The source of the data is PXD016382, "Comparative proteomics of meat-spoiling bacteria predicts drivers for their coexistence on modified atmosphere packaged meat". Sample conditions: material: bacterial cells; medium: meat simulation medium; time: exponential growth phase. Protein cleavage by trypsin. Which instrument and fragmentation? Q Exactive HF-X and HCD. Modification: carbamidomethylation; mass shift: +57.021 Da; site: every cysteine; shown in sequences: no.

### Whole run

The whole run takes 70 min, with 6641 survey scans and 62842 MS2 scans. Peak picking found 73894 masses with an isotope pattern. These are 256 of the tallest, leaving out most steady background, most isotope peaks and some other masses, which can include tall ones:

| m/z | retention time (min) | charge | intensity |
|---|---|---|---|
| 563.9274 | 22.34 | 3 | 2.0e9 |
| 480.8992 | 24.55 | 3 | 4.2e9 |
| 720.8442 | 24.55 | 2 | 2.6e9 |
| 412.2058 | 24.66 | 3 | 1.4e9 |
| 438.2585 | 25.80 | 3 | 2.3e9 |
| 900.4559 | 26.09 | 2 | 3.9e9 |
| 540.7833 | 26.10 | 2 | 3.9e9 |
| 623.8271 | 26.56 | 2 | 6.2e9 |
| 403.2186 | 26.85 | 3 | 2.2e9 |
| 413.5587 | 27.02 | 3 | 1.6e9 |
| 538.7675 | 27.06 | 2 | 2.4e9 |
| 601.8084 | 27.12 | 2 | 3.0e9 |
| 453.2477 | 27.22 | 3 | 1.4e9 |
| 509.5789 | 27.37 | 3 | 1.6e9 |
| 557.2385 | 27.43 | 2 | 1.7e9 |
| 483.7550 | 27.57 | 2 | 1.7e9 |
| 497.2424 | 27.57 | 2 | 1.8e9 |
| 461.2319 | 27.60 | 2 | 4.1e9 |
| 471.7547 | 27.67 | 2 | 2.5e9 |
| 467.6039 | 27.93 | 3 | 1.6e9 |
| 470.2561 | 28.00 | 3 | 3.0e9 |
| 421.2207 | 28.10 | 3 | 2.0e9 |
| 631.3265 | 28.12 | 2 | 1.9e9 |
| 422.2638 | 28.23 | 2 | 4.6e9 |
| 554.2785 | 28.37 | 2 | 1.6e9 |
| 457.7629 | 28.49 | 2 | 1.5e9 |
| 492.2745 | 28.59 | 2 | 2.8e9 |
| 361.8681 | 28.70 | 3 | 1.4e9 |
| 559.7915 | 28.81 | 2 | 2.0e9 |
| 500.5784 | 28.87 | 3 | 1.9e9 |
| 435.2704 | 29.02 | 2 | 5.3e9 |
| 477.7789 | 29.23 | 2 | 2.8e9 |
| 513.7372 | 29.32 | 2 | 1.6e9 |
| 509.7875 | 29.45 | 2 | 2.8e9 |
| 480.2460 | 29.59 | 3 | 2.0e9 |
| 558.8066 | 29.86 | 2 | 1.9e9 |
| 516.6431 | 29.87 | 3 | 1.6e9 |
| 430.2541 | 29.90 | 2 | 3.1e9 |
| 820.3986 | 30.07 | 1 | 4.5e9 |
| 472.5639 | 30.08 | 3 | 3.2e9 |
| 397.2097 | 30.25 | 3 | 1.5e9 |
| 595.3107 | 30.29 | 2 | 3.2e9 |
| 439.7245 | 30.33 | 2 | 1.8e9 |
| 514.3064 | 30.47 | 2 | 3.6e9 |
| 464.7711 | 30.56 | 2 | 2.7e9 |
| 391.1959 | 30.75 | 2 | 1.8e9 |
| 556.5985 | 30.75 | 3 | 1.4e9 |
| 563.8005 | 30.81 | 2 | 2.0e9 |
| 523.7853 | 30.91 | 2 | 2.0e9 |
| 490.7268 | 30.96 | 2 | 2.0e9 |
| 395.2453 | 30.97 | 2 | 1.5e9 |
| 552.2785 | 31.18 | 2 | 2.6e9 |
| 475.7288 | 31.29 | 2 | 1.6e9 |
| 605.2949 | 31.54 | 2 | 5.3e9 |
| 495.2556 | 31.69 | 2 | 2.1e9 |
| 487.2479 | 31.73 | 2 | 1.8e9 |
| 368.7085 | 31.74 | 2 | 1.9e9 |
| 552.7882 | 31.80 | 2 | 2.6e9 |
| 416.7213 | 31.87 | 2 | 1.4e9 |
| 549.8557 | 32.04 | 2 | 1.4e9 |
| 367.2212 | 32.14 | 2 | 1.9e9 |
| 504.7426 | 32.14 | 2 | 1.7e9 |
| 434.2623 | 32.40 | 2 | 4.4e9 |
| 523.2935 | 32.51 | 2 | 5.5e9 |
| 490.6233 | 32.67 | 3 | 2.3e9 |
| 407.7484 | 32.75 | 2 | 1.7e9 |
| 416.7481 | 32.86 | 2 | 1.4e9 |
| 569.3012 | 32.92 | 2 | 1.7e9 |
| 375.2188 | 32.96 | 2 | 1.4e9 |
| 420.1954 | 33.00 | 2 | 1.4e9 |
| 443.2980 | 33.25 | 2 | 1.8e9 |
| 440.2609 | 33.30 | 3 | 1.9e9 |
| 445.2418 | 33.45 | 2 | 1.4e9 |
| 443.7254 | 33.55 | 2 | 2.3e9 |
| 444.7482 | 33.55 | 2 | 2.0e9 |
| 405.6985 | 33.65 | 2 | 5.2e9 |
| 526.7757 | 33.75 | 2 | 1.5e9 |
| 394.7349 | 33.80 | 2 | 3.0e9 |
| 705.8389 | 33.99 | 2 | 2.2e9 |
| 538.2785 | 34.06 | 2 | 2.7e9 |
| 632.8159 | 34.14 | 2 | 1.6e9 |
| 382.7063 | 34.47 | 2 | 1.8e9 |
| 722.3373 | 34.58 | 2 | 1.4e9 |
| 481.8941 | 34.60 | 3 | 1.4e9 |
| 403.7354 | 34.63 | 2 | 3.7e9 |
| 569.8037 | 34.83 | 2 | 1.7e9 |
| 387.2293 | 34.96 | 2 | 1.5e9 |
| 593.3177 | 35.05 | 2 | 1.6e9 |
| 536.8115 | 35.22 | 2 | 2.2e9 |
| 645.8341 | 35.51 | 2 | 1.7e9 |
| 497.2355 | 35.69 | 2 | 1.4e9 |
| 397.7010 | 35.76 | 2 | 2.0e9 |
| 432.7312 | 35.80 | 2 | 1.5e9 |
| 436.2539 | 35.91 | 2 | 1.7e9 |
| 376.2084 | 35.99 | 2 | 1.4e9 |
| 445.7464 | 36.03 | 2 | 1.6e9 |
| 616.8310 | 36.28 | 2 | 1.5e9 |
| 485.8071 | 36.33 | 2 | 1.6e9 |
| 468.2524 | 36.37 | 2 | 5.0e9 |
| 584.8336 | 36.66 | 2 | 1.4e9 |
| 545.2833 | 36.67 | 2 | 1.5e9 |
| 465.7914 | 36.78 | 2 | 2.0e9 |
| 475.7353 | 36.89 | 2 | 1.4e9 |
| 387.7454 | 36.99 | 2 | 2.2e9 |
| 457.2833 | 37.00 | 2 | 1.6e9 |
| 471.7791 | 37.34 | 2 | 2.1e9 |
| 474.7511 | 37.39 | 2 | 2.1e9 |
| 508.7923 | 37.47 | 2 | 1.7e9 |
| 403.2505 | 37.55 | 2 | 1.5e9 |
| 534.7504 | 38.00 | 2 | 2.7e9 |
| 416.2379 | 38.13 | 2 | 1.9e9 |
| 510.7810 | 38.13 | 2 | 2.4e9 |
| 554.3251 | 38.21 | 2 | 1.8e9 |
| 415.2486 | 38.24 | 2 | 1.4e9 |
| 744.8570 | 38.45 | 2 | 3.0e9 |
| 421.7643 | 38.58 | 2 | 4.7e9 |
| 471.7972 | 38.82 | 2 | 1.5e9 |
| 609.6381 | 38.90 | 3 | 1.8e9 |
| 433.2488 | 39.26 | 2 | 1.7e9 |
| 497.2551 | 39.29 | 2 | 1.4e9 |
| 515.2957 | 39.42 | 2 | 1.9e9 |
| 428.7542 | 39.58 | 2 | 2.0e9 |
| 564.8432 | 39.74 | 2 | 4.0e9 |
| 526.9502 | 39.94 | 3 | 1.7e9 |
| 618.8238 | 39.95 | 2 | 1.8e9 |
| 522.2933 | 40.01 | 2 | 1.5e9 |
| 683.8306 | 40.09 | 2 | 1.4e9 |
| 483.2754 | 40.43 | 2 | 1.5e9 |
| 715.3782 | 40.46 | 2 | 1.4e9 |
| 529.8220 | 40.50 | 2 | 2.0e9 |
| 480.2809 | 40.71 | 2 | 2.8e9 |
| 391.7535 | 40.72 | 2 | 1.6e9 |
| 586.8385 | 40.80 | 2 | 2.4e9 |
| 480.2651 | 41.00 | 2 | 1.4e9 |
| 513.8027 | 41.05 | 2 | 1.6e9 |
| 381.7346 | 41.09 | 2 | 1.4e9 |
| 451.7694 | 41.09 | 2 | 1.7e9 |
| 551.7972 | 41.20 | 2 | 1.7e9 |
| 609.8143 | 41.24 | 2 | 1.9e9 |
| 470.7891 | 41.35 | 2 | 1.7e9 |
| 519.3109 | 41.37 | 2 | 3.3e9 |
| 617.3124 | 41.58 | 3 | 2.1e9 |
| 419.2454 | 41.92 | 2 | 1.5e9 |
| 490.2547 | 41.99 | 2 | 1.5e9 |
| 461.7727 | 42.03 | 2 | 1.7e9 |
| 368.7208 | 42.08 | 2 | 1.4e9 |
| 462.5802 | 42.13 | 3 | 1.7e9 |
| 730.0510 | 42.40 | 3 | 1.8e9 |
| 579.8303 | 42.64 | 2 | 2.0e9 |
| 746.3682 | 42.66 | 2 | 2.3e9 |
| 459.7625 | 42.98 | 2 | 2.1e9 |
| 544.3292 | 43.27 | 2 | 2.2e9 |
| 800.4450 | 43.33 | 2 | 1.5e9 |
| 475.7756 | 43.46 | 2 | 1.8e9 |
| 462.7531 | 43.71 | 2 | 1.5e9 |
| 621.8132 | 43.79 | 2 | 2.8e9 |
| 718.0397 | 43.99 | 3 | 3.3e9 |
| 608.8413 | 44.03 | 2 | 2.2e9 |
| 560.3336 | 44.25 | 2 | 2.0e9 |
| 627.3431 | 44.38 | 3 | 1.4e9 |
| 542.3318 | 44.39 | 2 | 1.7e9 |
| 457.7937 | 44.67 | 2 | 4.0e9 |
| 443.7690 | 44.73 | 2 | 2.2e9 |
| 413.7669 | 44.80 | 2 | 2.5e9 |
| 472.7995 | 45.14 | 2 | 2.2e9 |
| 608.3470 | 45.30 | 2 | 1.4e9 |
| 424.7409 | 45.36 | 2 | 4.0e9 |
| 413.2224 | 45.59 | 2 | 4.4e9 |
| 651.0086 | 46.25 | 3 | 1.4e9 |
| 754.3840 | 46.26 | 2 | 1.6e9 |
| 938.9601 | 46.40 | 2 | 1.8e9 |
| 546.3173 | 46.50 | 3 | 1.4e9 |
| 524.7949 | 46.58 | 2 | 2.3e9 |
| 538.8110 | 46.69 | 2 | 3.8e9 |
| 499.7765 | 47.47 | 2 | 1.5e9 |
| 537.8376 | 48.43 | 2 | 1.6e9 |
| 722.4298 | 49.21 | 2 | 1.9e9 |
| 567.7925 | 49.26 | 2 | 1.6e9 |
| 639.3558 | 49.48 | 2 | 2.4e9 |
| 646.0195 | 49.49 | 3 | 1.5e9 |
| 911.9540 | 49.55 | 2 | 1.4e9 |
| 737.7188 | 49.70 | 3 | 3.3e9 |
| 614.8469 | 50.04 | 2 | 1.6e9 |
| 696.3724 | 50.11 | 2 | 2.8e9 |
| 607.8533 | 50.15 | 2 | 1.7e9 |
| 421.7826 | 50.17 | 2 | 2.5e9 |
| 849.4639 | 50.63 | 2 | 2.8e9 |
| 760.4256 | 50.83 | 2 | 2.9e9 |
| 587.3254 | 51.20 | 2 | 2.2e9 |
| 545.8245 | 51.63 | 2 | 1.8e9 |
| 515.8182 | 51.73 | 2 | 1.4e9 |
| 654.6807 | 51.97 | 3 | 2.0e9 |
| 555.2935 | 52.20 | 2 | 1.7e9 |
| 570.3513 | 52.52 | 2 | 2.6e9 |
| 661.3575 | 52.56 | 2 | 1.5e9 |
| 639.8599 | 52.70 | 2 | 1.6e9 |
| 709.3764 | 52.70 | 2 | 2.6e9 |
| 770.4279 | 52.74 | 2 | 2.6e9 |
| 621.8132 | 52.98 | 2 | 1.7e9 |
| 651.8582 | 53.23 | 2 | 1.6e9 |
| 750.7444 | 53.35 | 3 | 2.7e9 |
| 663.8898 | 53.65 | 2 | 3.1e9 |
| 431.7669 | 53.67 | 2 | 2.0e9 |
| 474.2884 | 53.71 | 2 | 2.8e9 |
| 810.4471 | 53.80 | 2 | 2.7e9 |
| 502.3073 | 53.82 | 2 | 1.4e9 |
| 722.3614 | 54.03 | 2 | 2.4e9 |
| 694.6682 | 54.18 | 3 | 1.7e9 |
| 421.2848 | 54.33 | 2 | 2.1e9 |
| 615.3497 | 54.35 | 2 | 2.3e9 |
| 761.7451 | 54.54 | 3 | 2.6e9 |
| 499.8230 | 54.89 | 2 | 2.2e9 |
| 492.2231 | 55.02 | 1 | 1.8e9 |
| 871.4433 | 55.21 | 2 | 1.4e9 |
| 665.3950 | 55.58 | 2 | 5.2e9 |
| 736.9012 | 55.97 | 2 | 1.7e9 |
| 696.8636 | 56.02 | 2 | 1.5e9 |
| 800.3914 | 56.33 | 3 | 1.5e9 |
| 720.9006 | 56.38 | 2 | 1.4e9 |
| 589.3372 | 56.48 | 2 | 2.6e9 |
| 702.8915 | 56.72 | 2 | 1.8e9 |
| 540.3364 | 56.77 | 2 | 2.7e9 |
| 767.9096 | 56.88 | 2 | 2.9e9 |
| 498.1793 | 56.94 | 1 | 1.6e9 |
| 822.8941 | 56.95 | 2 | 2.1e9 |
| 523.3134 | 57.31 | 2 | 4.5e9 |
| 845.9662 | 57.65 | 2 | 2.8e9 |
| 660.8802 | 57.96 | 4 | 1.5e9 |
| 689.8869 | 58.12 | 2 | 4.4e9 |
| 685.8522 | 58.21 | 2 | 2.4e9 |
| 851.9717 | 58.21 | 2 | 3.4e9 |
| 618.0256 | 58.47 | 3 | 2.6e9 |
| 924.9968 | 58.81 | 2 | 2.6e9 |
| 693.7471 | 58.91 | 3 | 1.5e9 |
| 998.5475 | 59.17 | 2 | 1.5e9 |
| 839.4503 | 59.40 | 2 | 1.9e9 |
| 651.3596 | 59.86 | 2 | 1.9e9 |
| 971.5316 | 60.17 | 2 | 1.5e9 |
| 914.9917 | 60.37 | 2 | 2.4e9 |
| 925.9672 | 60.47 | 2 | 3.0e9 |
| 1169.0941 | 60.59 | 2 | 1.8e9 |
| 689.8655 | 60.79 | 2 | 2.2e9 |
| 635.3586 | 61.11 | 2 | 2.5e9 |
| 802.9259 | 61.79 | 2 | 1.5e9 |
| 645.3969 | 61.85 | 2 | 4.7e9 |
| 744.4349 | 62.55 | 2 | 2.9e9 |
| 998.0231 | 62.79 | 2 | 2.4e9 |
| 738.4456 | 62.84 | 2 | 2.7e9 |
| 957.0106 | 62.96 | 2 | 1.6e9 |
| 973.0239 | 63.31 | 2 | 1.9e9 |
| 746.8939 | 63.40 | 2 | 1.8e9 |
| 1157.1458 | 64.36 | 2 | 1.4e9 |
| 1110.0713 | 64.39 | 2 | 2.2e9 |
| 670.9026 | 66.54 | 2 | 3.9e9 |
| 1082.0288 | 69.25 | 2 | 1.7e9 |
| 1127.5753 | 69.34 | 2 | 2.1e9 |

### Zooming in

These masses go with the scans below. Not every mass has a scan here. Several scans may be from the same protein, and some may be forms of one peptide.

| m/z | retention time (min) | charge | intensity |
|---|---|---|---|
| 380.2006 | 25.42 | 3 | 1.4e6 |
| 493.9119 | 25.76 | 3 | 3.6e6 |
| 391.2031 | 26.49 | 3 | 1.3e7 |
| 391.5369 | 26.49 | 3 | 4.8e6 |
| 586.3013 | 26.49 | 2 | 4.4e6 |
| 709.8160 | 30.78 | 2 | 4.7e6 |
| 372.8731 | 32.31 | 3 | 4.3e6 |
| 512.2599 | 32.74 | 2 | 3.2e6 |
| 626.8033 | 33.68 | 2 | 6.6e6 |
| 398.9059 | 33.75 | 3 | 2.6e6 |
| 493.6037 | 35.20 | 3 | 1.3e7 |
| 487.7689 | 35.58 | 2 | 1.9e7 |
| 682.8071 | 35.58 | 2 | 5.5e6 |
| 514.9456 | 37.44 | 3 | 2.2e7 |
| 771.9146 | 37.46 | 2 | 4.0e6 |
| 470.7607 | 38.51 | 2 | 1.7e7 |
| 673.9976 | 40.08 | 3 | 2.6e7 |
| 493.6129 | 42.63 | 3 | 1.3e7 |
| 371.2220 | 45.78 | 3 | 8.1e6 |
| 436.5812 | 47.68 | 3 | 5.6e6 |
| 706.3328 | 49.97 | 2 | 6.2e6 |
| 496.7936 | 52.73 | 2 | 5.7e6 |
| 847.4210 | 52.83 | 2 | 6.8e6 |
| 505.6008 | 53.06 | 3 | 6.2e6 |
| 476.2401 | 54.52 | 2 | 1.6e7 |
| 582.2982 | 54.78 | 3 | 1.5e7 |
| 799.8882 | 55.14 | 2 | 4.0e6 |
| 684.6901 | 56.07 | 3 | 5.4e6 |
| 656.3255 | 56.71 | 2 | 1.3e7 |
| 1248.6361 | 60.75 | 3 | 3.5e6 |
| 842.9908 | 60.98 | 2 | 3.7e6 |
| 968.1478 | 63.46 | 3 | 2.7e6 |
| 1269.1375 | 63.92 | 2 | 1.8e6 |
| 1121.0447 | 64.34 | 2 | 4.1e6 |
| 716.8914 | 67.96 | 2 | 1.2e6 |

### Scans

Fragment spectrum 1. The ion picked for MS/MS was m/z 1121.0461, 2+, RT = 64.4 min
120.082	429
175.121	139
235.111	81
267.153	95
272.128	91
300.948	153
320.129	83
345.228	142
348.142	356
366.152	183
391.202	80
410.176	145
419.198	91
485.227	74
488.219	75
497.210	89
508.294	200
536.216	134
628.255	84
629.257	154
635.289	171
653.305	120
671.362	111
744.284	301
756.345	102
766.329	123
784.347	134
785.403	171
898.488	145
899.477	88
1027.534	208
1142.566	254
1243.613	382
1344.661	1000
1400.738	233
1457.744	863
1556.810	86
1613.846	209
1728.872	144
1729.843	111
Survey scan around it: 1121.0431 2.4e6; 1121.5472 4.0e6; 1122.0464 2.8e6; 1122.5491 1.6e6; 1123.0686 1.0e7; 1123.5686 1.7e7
Potential peptides:
#1 MSFFDGVITTDELNYYGLR - very high, 99%
Annotation: 120.082 = imm F, 175.121 = y1, 235.111 = internal SF, 272.128 = internal DGV, 320.129 = internal FDG, 345.228 = y3, 348.142 = b3-H2O, 366.152 = b3, 391.202 = internal LNY, 410.176 = internal FFD, 419.198 = internal FDGV, 497.210 = internal SFFD, 508.294 = y4, 628.255 = b5, 671.362 = y5, 756.345 = a7, 766.329 = b7-H2O, 784.347 = b7, 785.403 = y6, 898.488 = y7, 1027.534 = y8, 1142.566 = y9, 1243.613 = y10, 1344.661 = y11, 1457.744 = y12, 1556.810 = y13, 1613.846 = y14, 1728.872 = y15

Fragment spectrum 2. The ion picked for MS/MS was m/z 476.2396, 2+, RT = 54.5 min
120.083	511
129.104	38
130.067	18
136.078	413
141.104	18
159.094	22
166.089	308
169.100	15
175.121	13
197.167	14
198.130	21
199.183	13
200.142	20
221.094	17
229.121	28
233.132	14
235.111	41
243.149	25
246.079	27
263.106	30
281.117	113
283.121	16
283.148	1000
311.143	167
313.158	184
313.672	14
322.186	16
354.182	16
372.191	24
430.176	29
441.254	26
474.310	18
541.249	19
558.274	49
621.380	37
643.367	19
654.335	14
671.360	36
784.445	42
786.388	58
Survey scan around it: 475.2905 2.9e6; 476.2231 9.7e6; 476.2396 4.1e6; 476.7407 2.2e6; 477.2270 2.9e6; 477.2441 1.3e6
Potential peptides:
#1 KNEWLDF - very high, 99%
Annotation: 120.083 = imm F, 159.094 = imm W, 166.089 = y1, 243.149 = b2, 263.106 = y2-H2O, 281.117 = y2, 354.182 = b3-H2O, 372.191 = b3, 430.176 = internal NEW, 541.249 = b4-NH3, 558.274 = b4, 643.367 = a5, 654.335 = b5-NH3, 671.360 = b5, 786.388 = b6

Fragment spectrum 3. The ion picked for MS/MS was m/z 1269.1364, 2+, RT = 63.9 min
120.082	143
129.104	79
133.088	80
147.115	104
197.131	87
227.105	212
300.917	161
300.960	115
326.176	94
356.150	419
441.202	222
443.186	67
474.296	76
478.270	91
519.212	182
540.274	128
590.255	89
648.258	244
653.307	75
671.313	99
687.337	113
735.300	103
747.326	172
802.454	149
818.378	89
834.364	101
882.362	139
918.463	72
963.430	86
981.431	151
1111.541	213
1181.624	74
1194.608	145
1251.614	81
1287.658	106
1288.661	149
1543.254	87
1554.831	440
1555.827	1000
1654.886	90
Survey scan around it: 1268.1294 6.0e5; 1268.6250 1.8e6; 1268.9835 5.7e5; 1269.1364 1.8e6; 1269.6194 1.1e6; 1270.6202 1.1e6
Potential peptides:
#1 FSPEEYEVPGISFSDTLYLVDK isolated at M+2 - high, 90%
Annotation: 120.082 = imm F, 129.104 = y1-H2O, 147.115 = y1, 326.176 = internal EVP, 356.150 = internal PEE, 474.296 = y4, 519.212 = internal PEEY, 590.255 = b5, 648.258 = internal PEEYE, 735.300 = b6-H2O, 747.326 = internal PEEYEV, 882.362 = b7, 963.430 = b8-H2O, 981.431 = b8, 1194.608 = y21 2+, 1287.658 = y11, 1288.661 = y11 13C, 1554.831 = y14, 1555.827 = y14 13C

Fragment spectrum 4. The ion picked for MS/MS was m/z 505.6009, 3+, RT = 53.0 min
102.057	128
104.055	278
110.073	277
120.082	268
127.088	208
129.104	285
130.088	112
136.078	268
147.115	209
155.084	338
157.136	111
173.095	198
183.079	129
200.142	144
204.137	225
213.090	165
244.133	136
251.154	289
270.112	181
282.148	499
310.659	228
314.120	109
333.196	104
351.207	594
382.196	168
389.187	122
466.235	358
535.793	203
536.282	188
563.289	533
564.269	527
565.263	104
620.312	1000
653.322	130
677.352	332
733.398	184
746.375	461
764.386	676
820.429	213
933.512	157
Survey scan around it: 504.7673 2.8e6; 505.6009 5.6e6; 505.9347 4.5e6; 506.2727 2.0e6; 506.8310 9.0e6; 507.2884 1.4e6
Potential peptides:
#1 EAMLHLSIGPDFGK - very high, 99%
Annotation: 102.057 = a1, 104.055 = imm M, 110.073 = imm H, 120.082 = imm F, 127.088 = internal GP-CO, 129.104 = y1-H2O, 130.088 = y1-NH3, 147.115 = y1, 155.084 = internal GP, 173.095 = a2, 183.079 = b2-H2O, 204.137 = y2, 213.090 = internal PD, 251.154 = internal LH, 270.112 = internal GPD, 282.148 = y5 2+, 310.659 = y6 2+, 314.120 = b3-H2O, 333.196 = y3-H2O, 351.207 = y3, 382.196 = internal MLH, 466.235 = y4, 535.793 = y10 2+, 563.289 = y5, 564.269 = b5-H2O, 620.312 = y6, 677.352 = b6-H2O, 733.398 = y7, 764.386 = b7-H2O, 820.429 = y8, 933.512 = y9

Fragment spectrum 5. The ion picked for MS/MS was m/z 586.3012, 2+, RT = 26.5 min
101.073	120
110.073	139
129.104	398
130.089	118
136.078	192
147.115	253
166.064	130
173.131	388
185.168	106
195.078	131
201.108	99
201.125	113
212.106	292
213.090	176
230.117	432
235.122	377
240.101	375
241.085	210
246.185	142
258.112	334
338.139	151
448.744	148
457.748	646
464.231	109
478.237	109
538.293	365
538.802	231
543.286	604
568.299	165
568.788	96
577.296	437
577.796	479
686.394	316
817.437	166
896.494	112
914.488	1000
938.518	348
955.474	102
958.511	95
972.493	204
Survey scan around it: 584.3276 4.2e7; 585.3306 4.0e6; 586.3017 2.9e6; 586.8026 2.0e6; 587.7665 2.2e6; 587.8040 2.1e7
Potential peptides:
#1 QEPMTSHTLK - high, 90%
Annotation: 101.073 = a1, 110.073 = imm H, 129.104 = y1-H2O, 130.089 = y1-NH3, 147.115 = y1, 230.117 = a2, 240.101 = b2-H2O, 241.085 = b2-NH3, 258.112 = b2, 338.139 = b3-NH3, 448.744 = y8-H2O 2+, 457.748 = y8 2+, 577.296 = p-H2O 2+, 577.796 = p-H2O 2+ 13C, 686.394 = y6, 817.437 = y7, 914.488 = y8

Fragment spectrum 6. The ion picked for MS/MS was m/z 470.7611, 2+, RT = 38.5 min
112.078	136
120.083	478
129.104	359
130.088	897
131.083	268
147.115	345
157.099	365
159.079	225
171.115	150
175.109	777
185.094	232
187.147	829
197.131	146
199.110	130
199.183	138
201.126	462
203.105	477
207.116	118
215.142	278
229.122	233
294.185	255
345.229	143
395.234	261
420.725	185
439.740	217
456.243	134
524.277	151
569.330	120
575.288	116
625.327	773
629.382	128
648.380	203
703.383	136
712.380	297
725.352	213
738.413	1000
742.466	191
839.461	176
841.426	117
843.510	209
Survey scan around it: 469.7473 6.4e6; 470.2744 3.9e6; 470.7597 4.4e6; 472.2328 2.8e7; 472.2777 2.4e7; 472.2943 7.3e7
Potential peptides:
#1 TTLTETFK - very high, 99%
Annotation: 120.083 = imm F, 129.104 = y1-H2O, 130.088 = y1-NH3, 147.115 = y1, 175.109 = a2, 185.094 = b2-H2O, 187.147 = internal TL-CO, 197.131 = internal TL-H2O, 203.105 = b2, 215.142 = internal TL, 294.185 = y2, 395.234 = y3, 524.277 = y4, 625.327 = y5, 738.413 = y6, 839.461 = y7

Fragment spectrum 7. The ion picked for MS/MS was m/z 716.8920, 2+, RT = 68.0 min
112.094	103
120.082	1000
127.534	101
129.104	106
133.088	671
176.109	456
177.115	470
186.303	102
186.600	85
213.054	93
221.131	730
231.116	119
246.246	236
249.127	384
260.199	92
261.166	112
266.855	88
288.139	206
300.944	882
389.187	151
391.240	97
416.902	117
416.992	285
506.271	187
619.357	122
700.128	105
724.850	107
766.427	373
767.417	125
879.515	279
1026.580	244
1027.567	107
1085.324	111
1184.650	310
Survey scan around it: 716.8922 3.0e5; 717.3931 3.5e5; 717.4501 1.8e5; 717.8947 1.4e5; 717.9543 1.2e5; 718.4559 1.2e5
Potential peptides:
#1 FTGTFIFLDMIK - very high, 99%
Annotation: 120.082 = imm F, 129.104 = y1-H2O, 221.131 = a2, 231.116 = b2-H2O, 249.127 = b2, 260.199 = y2, 288.139 = b3-H2O, 389.187 = b4-H2O, 391.240 = y3, 506.271 = y4, 619.357 = y5, 766.427 = y6, 879.515 = y7, 1026.580 = y8, 1184.650 = y10

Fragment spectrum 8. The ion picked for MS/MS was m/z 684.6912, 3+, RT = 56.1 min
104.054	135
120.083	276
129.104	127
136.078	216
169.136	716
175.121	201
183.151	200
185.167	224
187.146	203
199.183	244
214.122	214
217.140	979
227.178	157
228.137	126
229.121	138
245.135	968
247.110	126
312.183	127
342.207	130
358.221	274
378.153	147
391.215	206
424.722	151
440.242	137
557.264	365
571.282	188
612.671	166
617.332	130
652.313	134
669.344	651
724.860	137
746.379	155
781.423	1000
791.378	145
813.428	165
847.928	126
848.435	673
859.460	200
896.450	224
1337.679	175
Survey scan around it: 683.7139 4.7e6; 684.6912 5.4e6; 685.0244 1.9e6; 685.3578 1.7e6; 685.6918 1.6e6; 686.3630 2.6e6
Potential peptides:
#1 LMILDEPSSGLDPLMQHR - very high, 99%
Annotation: 104.054 = imm M, 175.121 = y1, 199.183 = internal IL-CO, 217.140 = a2, 227.178 = internal IL, 229.121 = internal LD, 245.135 = b2, 312.183 = y2, 342.207 = internal ILD, 358.221 = b3, 391.215 = y6 2+, 440.242 = y3, 557.264 = internal PSSGLD, 571.282 = y4, 669.344 = y12 2+, 724.860 = y13-H2O 2+, 781.423 = y6, 791.378 = y14 2+, 847.928 = y15 2+, 896.450 = y7, 1337.679 = y12

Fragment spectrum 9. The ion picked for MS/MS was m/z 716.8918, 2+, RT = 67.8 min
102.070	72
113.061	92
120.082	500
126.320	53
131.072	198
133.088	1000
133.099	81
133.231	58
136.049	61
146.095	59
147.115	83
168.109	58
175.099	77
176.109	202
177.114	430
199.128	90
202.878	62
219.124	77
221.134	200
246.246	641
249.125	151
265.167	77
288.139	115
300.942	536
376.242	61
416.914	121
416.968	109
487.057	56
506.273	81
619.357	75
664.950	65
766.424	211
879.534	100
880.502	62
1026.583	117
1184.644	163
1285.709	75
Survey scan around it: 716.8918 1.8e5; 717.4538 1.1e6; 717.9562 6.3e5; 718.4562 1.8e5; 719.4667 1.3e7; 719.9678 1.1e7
The same precursor as scan 7 and at about the same time. Recurring here: scan 7's b2, y4, y5, y6, y8 and y10.
Potential peptides:
#1 FTGTFIFLDMIK - very high, 99%
Annotation: 120.082 = imm F, 147.115 = y1, 221.134 = a2, 249.125 = b2, 288.139 = b3-H2O, 506.273 = y4, 619.357 = y5, 766.424 = y6, 1026.583 = y8, 1184.644 = y10, 1285.709 = y11

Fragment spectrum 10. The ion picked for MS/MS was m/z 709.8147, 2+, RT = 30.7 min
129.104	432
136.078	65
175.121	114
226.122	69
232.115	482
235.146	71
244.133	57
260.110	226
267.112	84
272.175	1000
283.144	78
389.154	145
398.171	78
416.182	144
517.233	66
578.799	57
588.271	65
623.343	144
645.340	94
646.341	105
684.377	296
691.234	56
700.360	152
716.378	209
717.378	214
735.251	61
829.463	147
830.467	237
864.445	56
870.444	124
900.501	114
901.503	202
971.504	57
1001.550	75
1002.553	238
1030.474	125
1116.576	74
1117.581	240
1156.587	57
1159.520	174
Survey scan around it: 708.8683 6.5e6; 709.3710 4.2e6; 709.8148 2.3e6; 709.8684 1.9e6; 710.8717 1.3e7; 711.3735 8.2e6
Potential peptides:
#1 CVECGEPVTDPR - very high, 99%
Annotation: 175.121 = y1, 232.115 = a2, 260.110 = b2, 272.175 = y2, 389.154 = b3, 684.377 = y6, 735.251 = b6, 870.444 = y8, 1030.474 = y9, 1159.520 = y10
Probably mixed in: GDKDTALANENIR [z=2] - 416.182 = b4, 517.233 = b5, 588.271 = b6, 645.340 = y5, 716.378 = y6, 829.463 = y7, 900.501 = y8, 1001.550 = y9, 1116.576 = y10

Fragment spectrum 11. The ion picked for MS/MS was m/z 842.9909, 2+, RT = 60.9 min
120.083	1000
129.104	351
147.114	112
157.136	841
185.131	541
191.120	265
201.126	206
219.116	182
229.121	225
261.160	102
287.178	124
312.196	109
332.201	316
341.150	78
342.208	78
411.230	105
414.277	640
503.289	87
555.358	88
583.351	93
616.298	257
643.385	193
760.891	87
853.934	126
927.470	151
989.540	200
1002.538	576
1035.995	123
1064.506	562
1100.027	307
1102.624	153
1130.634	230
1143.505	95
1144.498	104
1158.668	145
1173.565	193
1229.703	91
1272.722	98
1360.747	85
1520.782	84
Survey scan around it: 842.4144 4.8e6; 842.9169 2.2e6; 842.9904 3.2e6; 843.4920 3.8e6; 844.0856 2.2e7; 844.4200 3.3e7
Potential peptides:
#1 TPLTGILGASSAILENK - high, 90%
Annotation: 129.104 = y1-H2O, 147.114 = y1, 261.160 = y2, 312.196 = b3, 503.289 = y4, 555.358 = a6, 583.351 = b6, 989.540 = y10, 1102.624 = y11, 1272.722 = y13

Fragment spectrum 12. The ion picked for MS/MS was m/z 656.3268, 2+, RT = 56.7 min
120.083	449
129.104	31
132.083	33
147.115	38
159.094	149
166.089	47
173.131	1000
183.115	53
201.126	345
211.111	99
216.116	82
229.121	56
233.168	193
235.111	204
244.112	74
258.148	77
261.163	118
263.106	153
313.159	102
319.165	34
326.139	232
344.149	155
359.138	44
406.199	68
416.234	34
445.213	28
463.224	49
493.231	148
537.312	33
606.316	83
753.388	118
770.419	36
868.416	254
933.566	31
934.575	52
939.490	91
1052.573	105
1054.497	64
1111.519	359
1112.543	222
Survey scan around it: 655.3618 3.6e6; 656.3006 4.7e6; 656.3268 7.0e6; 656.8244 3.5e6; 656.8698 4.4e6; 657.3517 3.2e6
Potential peptides:
#1 SLGWDFLSSGDK - very high, 99%
Annotation: 120.083 = imm F, 129.104 = y1-H2O, 147.115 = y1, 159.094 = imm W, 173.131 = a2, 183.115 = b2-H2O, 201.126 = b2, 216.116 = internal GW-CO, 233.168 = internal FL-CO, 235.111 = internal DF-CO, 244.112 = internal GW, 258.148 = b3, 261.163 = internal FL, 263.106 = internal DF, 319.165 = y3, 359.138 = internal GWD, 406.199 = y4, 463.224 = internal DFLS, 493.231 = y5, 606.316 = y6, 753.388 = y7, 868.416 = y8, 1054.497 = y9, 1111.519 = y10

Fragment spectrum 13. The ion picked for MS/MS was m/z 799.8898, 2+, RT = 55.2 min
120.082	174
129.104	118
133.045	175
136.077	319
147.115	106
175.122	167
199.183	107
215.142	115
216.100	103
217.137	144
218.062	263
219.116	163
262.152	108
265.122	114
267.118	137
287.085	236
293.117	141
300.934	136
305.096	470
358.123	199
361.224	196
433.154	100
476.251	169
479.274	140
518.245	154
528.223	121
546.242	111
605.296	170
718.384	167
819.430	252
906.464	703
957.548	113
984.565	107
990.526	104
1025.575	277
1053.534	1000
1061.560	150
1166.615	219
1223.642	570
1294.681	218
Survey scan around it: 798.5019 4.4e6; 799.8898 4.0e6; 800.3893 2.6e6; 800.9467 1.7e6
Potential peptides:
#1 CGSAGLFSTIEDVSR - very high, 99%
Annotation: 120.082 = imm F, 133.045 = a1, 175.122 = y1, 215.142 = internal TI, 216.100 = internal GSA, 218.062 = b2, 262.152 = y2, 287.085 = b3-H2O, 305.096 = b3, 358.123 = b4-H2O, 361.224 = y3, 433.154 = b5, 476.251 = y4, 518.245 = a6, 546.242 = b6, 605.296 = y5, 718.384 = y6, 819.430 = y7, 906.464 = y8, 1053.534 = y9, 1166.615 = y10, 1223.642 = y11, 1294.681 = y12

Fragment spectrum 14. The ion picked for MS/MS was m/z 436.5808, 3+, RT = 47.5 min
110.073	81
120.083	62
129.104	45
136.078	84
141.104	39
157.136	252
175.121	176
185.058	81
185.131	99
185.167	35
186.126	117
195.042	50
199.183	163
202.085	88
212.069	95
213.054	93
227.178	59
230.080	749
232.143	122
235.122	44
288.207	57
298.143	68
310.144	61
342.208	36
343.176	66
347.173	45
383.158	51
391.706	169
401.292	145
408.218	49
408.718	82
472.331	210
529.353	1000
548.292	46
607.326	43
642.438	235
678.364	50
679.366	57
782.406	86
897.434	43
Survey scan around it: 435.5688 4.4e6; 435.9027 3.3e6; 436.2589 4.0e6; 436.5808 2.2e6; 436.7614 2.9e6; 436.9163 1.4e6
Potential peptides:
#1 ALLIDPHWTNK - very high, 99%
Annotation: 110.073 = imm H, 129.104 = y1-H2O, 157.136 = a2, 185.131 = b2, 343.176 = y5 2+, 391.706 = y6 2+, 548.292 = y4, 782.406 = y6, 897.434 = y7

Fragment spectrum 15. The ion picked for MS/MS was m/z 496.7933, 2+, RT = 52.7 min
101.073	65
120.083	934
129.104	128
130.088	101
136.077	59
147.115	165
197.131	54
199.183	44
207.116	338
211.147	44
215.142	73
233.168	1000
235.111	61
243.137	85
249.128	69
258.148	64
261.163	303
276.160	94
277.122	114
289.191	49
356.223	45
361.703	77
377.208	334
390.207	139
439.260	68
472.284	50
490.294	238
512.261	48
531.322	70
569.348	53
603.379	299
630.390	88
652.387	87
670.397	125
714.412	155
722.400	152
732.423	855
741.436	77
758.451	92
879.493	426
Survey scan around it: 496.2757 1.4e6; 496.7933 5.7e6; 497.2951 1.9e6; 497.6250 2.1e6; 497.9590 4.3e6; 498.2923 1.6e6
Potential peptides:
#1 LFEILTEK - very high, 99%
Annotation: 120.083 = imm F, 129.104 = y1-H2O, 130.088 = y1-NH3, 147.115 = y1, 197.131 = internal LT-H2O, 215.142 = internal LT, 233.168 = a2, 243.137 = internal EI, 249.128 = internal FE-CO, 258.148 = y2-H2O, 261.163 = b2, 276.160 = y2, 277.122 = internal FE, 356.223 = internal EIL, 377.208 = y3, 390.207 = b3, 472.284 = y4-H2O, 490.294 = y4, 603.379 = y5, 714.412 = y6-H2O, 732.423 = y6, 879.493 = y7
Probably mixed in: RILGETVPLMSFK [z=3] - 512.261 = y4, 569.348 = b5, 670.397 = b6, 722.400 = y6

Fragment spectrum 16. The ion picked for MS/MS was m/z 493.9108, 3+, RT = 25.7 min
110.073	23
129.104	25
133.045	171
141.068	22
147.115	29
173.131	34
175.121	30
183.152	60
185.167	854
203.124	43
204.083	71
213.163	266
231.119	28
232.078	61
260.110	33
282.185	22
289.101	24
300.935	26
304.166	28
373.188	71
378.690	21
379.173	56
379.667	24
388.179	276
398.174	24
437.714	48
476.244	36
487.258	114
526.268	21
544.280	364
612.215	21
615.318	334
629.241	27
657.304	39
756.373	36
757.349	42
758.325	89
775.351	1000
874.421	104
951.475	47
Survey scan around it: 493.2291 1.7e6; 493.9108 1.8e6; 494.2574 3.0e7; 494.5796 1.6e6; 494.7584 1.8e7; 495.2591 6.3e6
Potential peptides: not identified

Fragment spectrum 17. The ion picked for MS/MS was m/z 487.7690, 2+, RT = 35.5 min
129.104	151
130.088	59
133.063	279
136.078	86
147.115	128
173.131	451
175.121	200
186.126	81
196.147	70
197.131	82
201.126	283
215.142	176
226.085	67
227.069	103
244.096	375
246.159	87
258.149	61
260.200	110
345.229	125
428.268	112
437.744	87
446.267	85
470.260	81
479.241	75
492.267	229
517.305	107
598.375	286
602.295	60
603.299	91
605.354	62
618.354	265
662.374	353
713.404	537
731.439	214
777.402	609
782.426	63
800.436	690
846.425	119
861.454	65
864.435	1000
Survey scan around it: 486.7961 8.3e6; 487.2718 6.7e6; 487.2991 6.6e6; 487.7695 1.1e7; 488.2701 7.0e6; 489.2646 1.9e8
Potential peptides:
#1 DQLTAGELK - very high, 98%
Annotation: 129.104 = y1-H2O, 130.088 = y1-NH3, 147.115 = y1, 226.085 = b2-H2O, 227.069 = b2-NH3, 244.096 = b2, 260.200 = y2, 446.267 = y4, 517.305 = y5, 618.354 = y6, 731.439 = y7

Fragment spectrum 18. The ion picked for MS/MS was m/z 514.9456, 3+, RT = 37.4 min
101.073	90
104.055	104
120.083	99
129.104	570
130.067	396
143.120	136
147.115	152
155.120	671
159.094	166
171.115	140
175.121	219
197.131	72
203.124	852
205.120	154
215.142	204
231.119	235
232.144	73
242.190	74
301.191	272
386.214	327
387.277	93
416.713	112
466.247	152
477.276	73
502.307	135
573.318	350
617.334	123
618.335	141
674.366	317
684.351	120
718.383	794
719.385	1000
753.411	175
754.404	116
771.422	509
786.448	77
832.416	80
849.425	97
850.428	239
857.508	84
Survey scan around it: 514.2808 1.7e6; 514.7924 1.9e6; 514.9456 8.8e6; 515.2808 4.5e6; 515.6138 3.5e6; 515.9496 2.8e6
Potential peptides:
#1 LKQDWTPTGNLNR - high, 90%
Annotation: 101.073 = imm Q, 159.094 = imm W, 175.121 = y1, 242.190 = b2, 386.214 = y7 2+, 573.318 = y5, 674.366 = y6, 753.411 = y7-H2O, 754.404 = b6-H2O, 771.422 = y7

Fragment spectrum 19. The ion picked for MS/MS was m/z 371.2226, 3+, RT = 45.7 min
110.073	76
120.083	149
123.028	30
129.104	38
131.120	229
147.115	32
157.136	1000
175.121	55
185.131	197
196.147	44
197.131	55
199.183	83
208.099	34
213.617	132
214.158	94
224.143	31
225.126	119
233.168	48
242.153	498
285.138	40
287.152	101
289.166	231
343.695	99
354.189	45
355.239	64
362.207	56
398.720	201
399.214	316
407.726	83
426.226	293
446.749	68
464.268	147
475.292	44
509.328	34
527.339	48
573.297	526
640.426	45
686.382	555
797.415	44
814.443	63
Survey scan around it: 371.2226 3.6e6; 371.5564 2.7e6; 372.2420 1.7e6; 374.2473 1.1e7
Potential peptides:
#1 AILQIFHGGR - very high, 99%
Annotation: 110.073 = imm H, 120.083 = imm F, 157.136 = a2, 175.121 = y1, 185.131 = b2, 213.617 = y4 2+, 214.158 = internal LQ-CO, 242.153 = internal LQ, 285.138 = internal FH, 287.152 = y5 2+, 289.166 = y3, 343.695 = y6 2+, 355.239 = internal ILQ, 399.214 = y7-NH3 2+, 407.726 = y7 2+, 426.226 = y4, 464.268 = y8 2+, 573.297 = y5, 686.382 = y6, 797.415 = y7-NH3, 814.443 = y7

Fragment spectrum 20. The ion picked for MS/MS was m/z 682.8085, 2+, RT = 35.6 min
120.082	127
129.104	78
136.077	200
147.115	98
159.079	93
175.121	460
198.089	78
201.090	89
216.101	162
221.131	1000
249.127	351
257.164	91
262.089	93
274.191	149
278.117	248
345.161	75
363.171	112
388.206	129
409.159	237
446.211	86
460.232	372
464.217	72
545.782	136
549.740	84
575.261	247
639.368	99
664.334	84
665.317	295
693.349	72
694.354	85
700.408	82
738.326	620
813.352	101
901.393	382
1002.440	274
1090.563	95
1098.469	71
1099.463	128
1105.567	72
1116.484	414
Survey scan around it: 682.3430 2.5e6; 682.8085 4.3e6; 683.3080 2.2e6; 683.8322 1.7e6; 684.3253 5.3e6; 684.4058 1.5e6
Potential peptides:
#1 TFNTYYDGNNR - very high, 99%
Annotation: 120.082 = imm F, 136.077 = imm Y, 175.121 = y1, 198.089 = internal NT-H2O, 216.101 = internal NT, 221.131 = a2, 249.127 = b2, 345.161 = b3-H2O, 363.171 = b3, 446.211 = b4-H2O, 460.232 = y4, 464.217 = b4, 549.740 = y9-H2O 2+, 575.261 = y5, 738.326 = y6, 901.393 = y7, 1002.440 = y8, 1098.469 = y9-H2O, 1099.463 = y9-NH3, 1116.484 = y9

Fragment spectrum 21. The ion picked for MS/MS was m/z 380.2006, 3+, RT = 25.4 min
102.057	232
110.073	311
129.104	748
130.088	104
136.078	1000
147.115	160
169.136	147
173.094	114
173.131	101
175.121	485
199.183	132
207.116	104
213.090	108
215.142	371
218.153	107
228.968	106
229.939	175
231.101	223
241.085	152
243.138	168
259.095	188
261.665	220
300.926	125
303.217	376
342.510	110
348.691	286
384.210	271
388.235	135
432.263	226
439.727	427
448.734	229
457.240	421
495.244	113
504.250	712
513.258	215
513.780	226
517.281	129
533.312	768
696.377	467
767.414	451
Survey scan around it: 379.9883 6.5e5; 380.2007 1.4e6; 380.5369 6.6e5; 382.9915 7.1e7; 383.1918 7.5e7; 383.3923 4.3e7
Potential peptides:
#1 IEEAYTEKR - very high, 99%
Annotation: 102.057 = imm E, 136.078 = imm Y, 175.121 = y1, 213.090 = internal TE-H2O, 215.142 = a2, 231.101 = internal TE, 241.085 = internal EE-H2O, 243.138 = b2, 259.095 = internal EE, 303.217 = y2, 348.691 = y5 2+, 384.210 = y6 2+, 432.263 = y3, 439.727 = y7-H2O 2+, 448.734 = y7 2+, 504.250 = y8-H2O 2+, 513.258 = y8 2+, 533.312 = y4, 696.377 = y5, 767.414 = y6

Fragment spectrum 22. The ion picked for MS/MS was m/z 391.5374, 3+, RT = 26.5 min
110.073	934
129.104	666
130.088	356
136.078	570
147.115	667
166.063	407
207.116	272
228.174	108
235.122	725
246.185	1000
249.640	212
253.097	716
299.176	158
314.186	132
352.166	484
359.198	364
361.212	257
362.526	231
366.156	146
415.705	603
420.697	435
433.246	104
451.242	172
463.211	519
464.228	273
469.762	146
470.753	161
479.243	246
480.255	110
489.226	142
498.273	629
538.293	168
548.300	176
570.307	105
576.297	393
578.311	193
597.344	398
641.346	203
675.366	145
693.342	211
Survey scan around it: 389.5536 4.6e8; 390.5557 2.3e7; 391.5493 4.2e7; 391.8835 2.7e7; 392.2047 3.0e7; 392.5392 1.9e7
Potential peptides:
#1 QEPMTSHTLK isolated at M+1 - very low, 25%
Annotation: 110.073 = imm H, 130.088 = y1-NH3, 147.115 = y1

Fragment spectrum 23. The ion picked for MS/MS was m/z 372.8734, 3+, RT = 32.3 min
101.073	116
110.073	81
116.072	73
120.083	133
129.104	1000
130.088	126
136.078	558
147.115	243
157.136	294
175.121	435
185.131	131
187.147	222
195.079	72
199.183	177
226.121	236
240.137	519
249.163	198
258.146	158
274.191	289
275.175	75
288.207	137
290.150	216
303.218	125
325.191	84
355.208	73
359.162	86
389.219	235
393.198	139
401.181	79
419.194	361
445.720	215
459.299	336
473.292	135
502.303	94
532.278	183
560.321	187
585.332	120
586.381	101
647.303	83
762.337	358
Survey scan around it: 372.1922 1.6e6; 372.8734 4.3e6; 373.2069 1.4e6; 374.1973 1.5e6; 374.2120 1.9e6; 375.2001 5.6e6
Potential peptides:
#1 LLKDDIEDR - very high, 99%
Annotation: 175.121 = y1, 199.183 = a2, 290.150 = y2, 359.162 = internal KDD, 401.181 = y3-H2O, 419.194 = y3, 445.720 = y7 2+, 532.278 = y4, 585.332 = b5, 647.303 = y5, 762.337 = y6

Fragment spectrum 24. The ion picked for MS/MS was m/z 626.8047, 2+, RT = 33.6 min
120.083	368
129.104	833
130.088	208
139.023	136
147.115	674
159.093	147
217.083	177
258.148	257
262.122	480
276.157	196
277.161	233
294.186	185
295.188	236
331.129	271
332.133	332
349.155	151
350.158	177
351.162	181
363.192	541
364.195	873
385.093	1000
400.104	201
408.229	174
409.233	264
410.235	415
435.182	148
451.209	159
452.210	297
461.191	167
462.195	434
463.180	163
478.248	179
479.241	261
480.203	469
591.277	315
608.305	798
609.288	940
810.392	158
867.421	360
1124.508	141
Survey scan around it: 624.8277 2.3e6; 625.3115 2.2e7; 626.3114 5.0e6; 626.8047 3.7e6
Potential peptides:
#1 KGTVCDVCWK - low, 60%
#2 QSIGKNDM[+15.9949]SEK - very low, 10%
Annotation for the leading candidate: 130.088 = y1-NH3, 147.115 = y1, 159.093 = imm W, 1124.508 = y9

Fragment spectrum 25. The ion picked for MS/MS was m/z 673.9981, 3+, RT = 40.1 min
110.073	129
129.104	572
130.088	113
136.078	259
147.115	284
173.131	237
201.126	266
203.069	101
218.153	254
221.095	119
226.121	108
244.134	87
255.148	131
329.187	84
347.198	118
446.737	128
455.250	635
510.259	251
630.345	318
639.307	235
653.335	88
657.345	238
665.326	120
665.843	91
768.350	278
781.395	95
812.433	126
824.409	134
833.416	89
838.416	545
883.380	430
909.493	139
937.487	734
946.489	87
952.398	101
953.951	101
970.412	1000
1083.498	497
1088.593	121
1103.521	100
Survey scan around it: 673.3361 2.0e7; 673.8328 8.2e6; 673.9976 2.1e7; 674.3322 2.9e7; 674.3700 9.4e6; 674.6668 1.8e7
Potential peptides:
#1 LSSLHDQGVLSDEEYEAK - very high, 99%
Annotation: 110.073 = imm H, 129.104 = y1-H2O, 130.088 = y1-NH3, 136.078 = imm Y, 147.115 = y1, 173.131 = a2, 201.126 = b2, 203.069 = internal SD, 218.153 = y2, 329.187 = y3-H2O, 347.198 = y3, 510.259 = y4, 639.307 = y5, 653.335 = b6, 768.350 = y6, 781.395 = b7, 838.416 = b8, 883.380 = y7, 909.493 = a9, 937.487 = b9, 952.398 = y8-H2O, 953.951 = y17 2+, 970.412 = y8, 1083.498 = y9

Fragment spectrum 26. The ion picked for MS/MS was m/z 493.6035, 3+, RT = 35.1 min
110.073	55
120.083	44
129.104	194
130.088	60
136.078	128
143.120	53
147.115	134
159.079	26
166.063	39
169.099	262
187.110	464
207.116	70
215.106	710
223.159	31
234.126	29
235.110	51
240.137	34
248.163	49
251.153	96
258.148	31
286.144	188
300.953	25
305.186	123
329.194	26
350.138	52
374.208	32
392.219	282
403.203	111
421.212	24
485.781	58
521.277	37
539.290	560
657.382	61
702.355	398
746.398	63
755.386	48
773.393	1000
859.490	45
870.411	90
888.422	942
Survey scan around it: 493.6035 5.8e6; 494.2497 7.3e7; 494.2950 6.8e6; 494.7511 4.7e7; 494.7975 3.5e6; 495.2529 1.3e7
Potential peptides:
#1 LHLQNDTPHYLK - high, 90%
Annotation: 110.073 = imm H, 130.088 = y1-NH3, 136.078 = imm Y, 147.115 = y1, 223.159 = a2, 251.153 = b2, 329.194 = y5 2+, 403.203 = b7-NH3 2+, 657.382 = y5

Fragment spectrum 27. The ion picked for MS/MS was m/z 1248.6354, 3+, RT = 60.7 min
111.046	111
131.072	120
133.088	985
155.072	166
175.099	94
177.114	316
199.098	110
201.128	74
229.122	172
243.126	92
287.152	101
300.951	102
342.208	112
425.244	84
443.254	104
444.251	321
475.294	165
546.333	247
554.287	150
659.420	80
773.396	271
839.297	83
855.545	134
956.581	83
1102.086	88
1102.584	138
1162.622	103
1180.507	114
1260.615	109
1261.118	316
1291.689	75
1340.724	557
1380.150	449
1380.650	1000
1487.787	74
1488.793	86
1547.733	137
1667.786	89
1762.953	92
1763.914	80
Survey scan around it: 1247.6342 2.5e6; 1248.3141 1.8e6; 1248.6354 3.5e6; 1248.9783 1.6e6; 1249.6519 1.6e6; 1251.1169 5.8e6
Potential peptides: unidentified

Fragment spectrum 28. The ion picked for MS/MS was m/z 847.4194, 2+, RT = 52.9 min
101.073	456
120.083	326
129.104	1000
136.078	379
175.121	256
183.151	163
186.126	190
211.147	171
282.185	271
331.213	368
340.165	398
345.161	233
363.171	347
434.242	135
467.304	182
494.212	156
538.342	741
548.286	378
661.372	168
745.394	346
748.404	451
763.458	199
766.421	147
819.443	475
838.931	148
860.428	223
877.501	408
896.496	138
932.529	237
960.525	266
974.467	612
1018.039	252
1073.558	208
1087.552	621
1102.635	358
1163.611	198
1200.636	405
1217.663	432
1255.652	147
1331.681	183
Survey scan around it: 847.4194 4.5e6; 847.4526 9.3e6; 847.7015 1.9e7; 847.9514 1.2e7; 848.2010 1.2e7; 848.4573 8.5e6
Potential peptides:
#1 FSQMLLNDGELDGVR - high, 90%
Annotation: 101.073 = imm Q, 120.083 = imm F, 175.121 = y1, 331.213 = y3, 345.161 = b3-H2O, 363.171 = b3, 494.212 = b4, 745.394 = y7, 860.428 = y8, 974.467 = y9, 1087.552 = y10, 1200.636 = y11, 1331.681 = y12

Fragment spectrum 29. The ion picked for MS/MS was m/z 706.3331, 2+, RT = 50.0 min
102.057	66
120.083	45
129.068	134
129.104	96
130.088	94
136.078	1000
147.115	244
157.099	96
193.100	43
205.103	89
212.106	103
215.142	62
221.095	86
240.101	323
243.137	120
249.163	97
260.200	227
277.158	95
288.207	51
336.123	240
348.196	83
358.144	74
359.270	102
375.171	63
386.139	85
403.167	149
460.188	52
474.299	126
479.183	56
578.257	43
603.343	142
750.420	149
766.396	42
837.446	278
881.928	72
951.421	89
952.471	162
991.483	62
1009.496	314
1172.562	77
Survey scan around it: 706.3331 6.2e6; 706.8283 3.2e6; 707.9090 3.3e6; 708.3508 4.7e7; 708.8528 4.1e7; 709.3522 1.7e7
Potential peptides:
#1 [-17.0265]-QQYDAFSDDVLK - very high, 99%
Annotation: 120.083 = imm F, 129.104 = y1-H2O, 130.088 = y1-NH3, 136.078 = imm Y, 147.115 = y1, 212.106 = a2, 240.101 = b2, 260.200 = y2, 359.270 = y3, 375.171 = a3, 386.139 = b3-NH3, 403.167 = b3, 474.299 = y4, 991.483 = y9-H2O, 1009.496 = y9, 1172.562 = y10

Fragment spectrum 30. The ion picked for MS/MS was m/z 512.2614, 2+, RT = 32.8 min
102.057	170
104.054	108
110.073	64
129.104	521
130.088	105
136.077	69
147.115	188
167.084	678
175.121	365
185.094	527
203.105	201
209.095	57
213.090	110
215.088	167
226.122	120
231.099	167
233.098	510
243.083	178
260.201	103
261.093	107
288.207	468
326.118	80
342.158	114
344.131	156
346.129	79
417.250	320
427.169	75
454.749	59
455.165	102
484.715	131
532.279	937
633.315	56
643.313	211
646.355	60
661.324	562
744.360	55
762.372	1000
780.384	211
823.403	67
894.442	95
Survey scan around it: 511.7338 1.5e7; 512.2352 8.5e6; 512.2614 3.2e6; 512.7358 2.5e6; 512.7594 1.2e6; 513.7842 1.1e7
Potential peptides:
#1 DKFDEELK - very high, 99%
Annotation: 102.057 = imm E, 129.104 = y1-H2O, 130.088 = y1-NH3, 147.115 = y1, 226.122 = b2-H2O, 260.201 = y2, 454.749 = y7 2+, 633.315 = y5, 762.372 = y6-H2O, 780.384 = y6

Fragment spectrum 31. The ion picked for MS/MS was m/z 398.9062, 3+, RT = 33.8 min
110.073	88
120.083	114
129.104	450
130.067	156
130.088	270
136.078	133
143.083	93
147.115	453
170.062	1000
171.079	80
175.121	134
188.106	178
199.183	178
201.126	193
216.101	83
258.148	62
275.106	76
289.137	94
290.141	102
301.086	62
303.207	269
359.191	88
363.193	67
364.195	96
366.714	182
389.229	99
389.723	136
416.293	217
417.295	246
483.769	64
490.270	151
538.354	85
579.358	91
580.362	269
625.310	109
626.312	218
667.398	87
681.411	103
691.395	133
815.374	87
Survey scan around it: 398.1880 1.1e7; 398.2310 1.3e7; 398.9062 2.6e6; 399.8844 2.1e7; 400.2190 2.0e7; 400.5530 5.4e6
Potential peptides:
#1 IINGQEHLIR isolated at M+2 - moderate, 65%
Annotation: 110.073 = imm H, 175.121 = y1, 199.183 = a2, 389.229 = y6-H2O 2+, 483.769 = y8 2+, 538.354 = y4, 667.398 = y5

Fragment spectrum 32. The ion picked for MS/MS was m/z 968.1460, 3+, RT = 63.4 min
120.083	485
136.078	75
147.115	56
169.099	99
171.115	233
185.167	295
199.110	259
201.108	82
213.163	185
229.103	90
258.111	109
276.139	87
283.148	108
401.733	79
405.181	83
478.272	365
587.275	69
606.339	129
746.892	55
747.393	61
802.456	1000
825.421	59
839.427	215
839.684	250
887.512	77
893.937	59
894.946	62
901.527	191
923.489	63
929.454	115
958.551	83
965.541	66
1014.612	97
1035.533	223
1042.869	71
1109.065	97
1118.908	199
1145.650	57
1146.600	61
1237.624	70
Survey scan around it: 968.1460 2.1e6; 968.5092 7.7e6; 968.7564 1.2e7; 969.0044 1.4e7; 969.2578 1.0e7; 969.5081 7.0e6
Potential peptides:
#1 QPFFTTDFFDFSIYMDAEKALIQK - very low, 15%
#2 FYPAMTASEIIGYAAEFHQIQDAEAK isolated at M+1 - very low, 10%
Annotation for the leading candidate: 120.083 = imm F, 136.078 = imm Y, 147.115 = y1, 746.892 = y13-NH3 2+, 747.393 = y13-NH3 2+ 13C, 1146.600 = y10

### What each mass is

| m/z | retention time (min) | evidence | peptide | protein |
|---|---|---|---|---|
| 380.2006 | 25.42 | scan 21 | IEEAYTEKR | histidine kinase (A0AAW9K1Y0) |
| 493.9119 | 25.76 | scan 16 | no label | - |
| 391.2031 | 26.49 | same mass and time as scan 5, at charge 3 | QEPMTSHTLK | DUF4064 domain-containing protein (A0AAW9JSC1) |
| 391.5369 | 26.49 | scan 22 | QEPMTSHTLK isolated at M+1 (only a guess) | DUF4064 domain-containing protein (A0AAW9JSC1), if the peptide is right |
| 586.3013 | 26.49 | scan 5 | QEPMTSHTLK | DUF4064 domain-containing protein (A0AAW9JSC1) |
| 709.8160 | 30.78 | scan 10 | CVECGEPVTDPR | 30S ribosomal protein S27ae (A0AAW9K2N7) |
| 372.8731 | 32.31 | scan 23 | LLKDDIEDR | histidine kinase (A0AAW9K1Y0) |
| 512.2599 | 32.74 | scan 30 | DKFDEELK | histidine kinase (A0AAW9K1Y0) |
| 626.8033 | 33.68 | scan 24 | KGTVCDVCWK (uncertain) | 30S ribosomal protein S27ae (A0AAW9K2N7), if the peptide is right |
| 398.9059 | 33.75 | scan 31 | IINGQEHLIR isolated at M+2 (uncertain) | NADH-dependent flavin oxidoreductase (A0AAW9K213), if the peptide is right |
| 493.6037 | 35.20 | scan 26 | LHLQNDTPHYLK | Serine hydrolase domain-containing protein (A0AAW9K1T9) |
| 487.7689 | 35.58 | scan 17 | DQLTAGELK | Serine hydrolase domain-containing protein (A0AAW9K1T9) |
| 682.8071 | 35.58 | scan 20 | TFNTYYDGNNR | Carbonic anhydrase (A0AAW9K5C5) |
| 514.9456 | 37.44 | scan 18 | LKQDWTPTGNLNR | Serine hydrolase domain-containing protein (A0AAW9K1T9) |
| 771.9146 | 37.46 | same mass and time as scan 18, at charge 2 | LKQDWTPTGNLNR | Serine hydrolase domain-containing protein (A0AAW9K1T9) |
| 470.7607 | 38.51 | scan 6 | TTLTETFK | NADH-dependent flavin oxidoreductase (A0AAW9K213) |
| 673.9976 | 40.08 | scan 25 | LSSLHDQGVLSDEEYEAK | DUF4064 domain-containing protein (A0AAW9JSC1) |
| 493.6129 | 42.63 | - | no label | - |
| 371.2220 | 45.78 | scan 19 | AILQIFHGGR | NADH-dependent flavin oxidoreductase (A0AAW9K213) |
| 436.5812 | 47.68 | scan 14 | ALLIDPHWTNK | NADH-dependent flavin oxidoreductase (A0AAW9K213) |
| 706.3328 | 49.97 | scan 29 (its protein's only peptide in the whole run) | [-17.0265]-QQYDAFSDDVLK | PTS system, sucrose-specific IIB component / PTS system, sucrose-specific IIC component (A0A9Q3SXA2) (rests on one peptide) |
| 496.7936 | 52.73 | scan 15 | LFEILTEK | ABC transporter ATP-binding protein (A0AAW9JSC8) |
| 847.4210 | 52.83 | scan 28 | FSQMLLNDGELDGVR | Serine hydrolase domain-containing protein (A0AAW9K1T9) |
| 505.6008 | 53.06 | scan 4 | EAMLHLSIGPDFGK | Serine hydrolase domain-containing protein (A0AAW9K1T9) |
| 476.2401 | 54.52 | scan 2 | KNEWLDF | DUF4064 domain-containing protein (A0AAW9JSC1) |
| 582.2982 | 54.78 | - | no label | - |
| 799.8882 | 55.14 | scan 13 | CGSAGLFSTIEDVSR | Serine hydrolase domain-containing protein (A0AAW9K1T9) |
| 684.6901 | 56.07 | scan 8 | LMILDEPSSGLDPLMQHR | ABC transporter ATP-binding protein (A0AAW9JSC8) |
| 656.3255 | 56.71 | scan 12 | SLGWDFLSSGDK | Serine hydrolase domain-containing protein (A0AAW9K1T9) |
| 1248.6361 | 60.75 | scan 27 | no label | - |
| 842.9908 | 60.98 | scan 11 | TPLTGILGASSAILENK | histidine kinase (A0AAW9K1Y0) |
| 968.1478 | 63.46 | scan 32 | QPFFTTDFFDFSIYMDAEKALIQK (only a guess) | - |
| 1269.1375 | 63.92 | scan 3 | FSPEEYEVPGISFSDTLYLVDK isolated at M+2 | NADH-dependent flavin oxidoreductase (A0AAW9K213) |
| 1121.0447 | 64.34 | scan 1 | MSFFDGVITTDELNYYGLR | NADH-dependent flavin oxidoreductase (A0AAW9K213) |
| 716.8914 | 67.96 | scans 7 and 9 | FTGTFIFLDMIK | Serine hydrolase domain-containing protein (A0AAW9K1T9) |

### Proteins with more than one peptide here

- Scans 1, 3, 6, 14 and 19: 5 peptides of NADH-dependent flavin oxidoreductase (RAK27_14185, A0AAW9K213). These scans cover residues 2-9, 29-47, 97-106, 225-246 and 317-327 of its 368 residues. Scan 31 may belong here too.
- Scans 2, 5 and 25: 3 peptides of DUF4064 domain-containing protein (RAK27_02150, A0AAW9JSC1). These scans cover residues 132-141 and 147-171 of its 171 residues. Scan 22 may belong here too.
- Scans 4, 7, 9, 12, 13, 17, 18, 26 and 28: 8 peptides of Serine hydrolase domain-containing protein (RAK27_01335, A0AAW9K1T9). These scans cover residues 116-138, 217-246, 256-280, 292-303 and 314-325 of its 344 residues.
- Scans 8 and 15: 2 peptides of ABC transporter ATP-binding protein (RAK27_05950, A0AAW9JSC8). These scans cover residues 151-176 of its 295 residues.
- Scans 11, 21, 23 and 30: 4 peptides of histidine kinase (RAK27_01990, A0AAW9K1Y0). These scans cover residues 238-246, 354-362 and 688-712 of its 897 residues.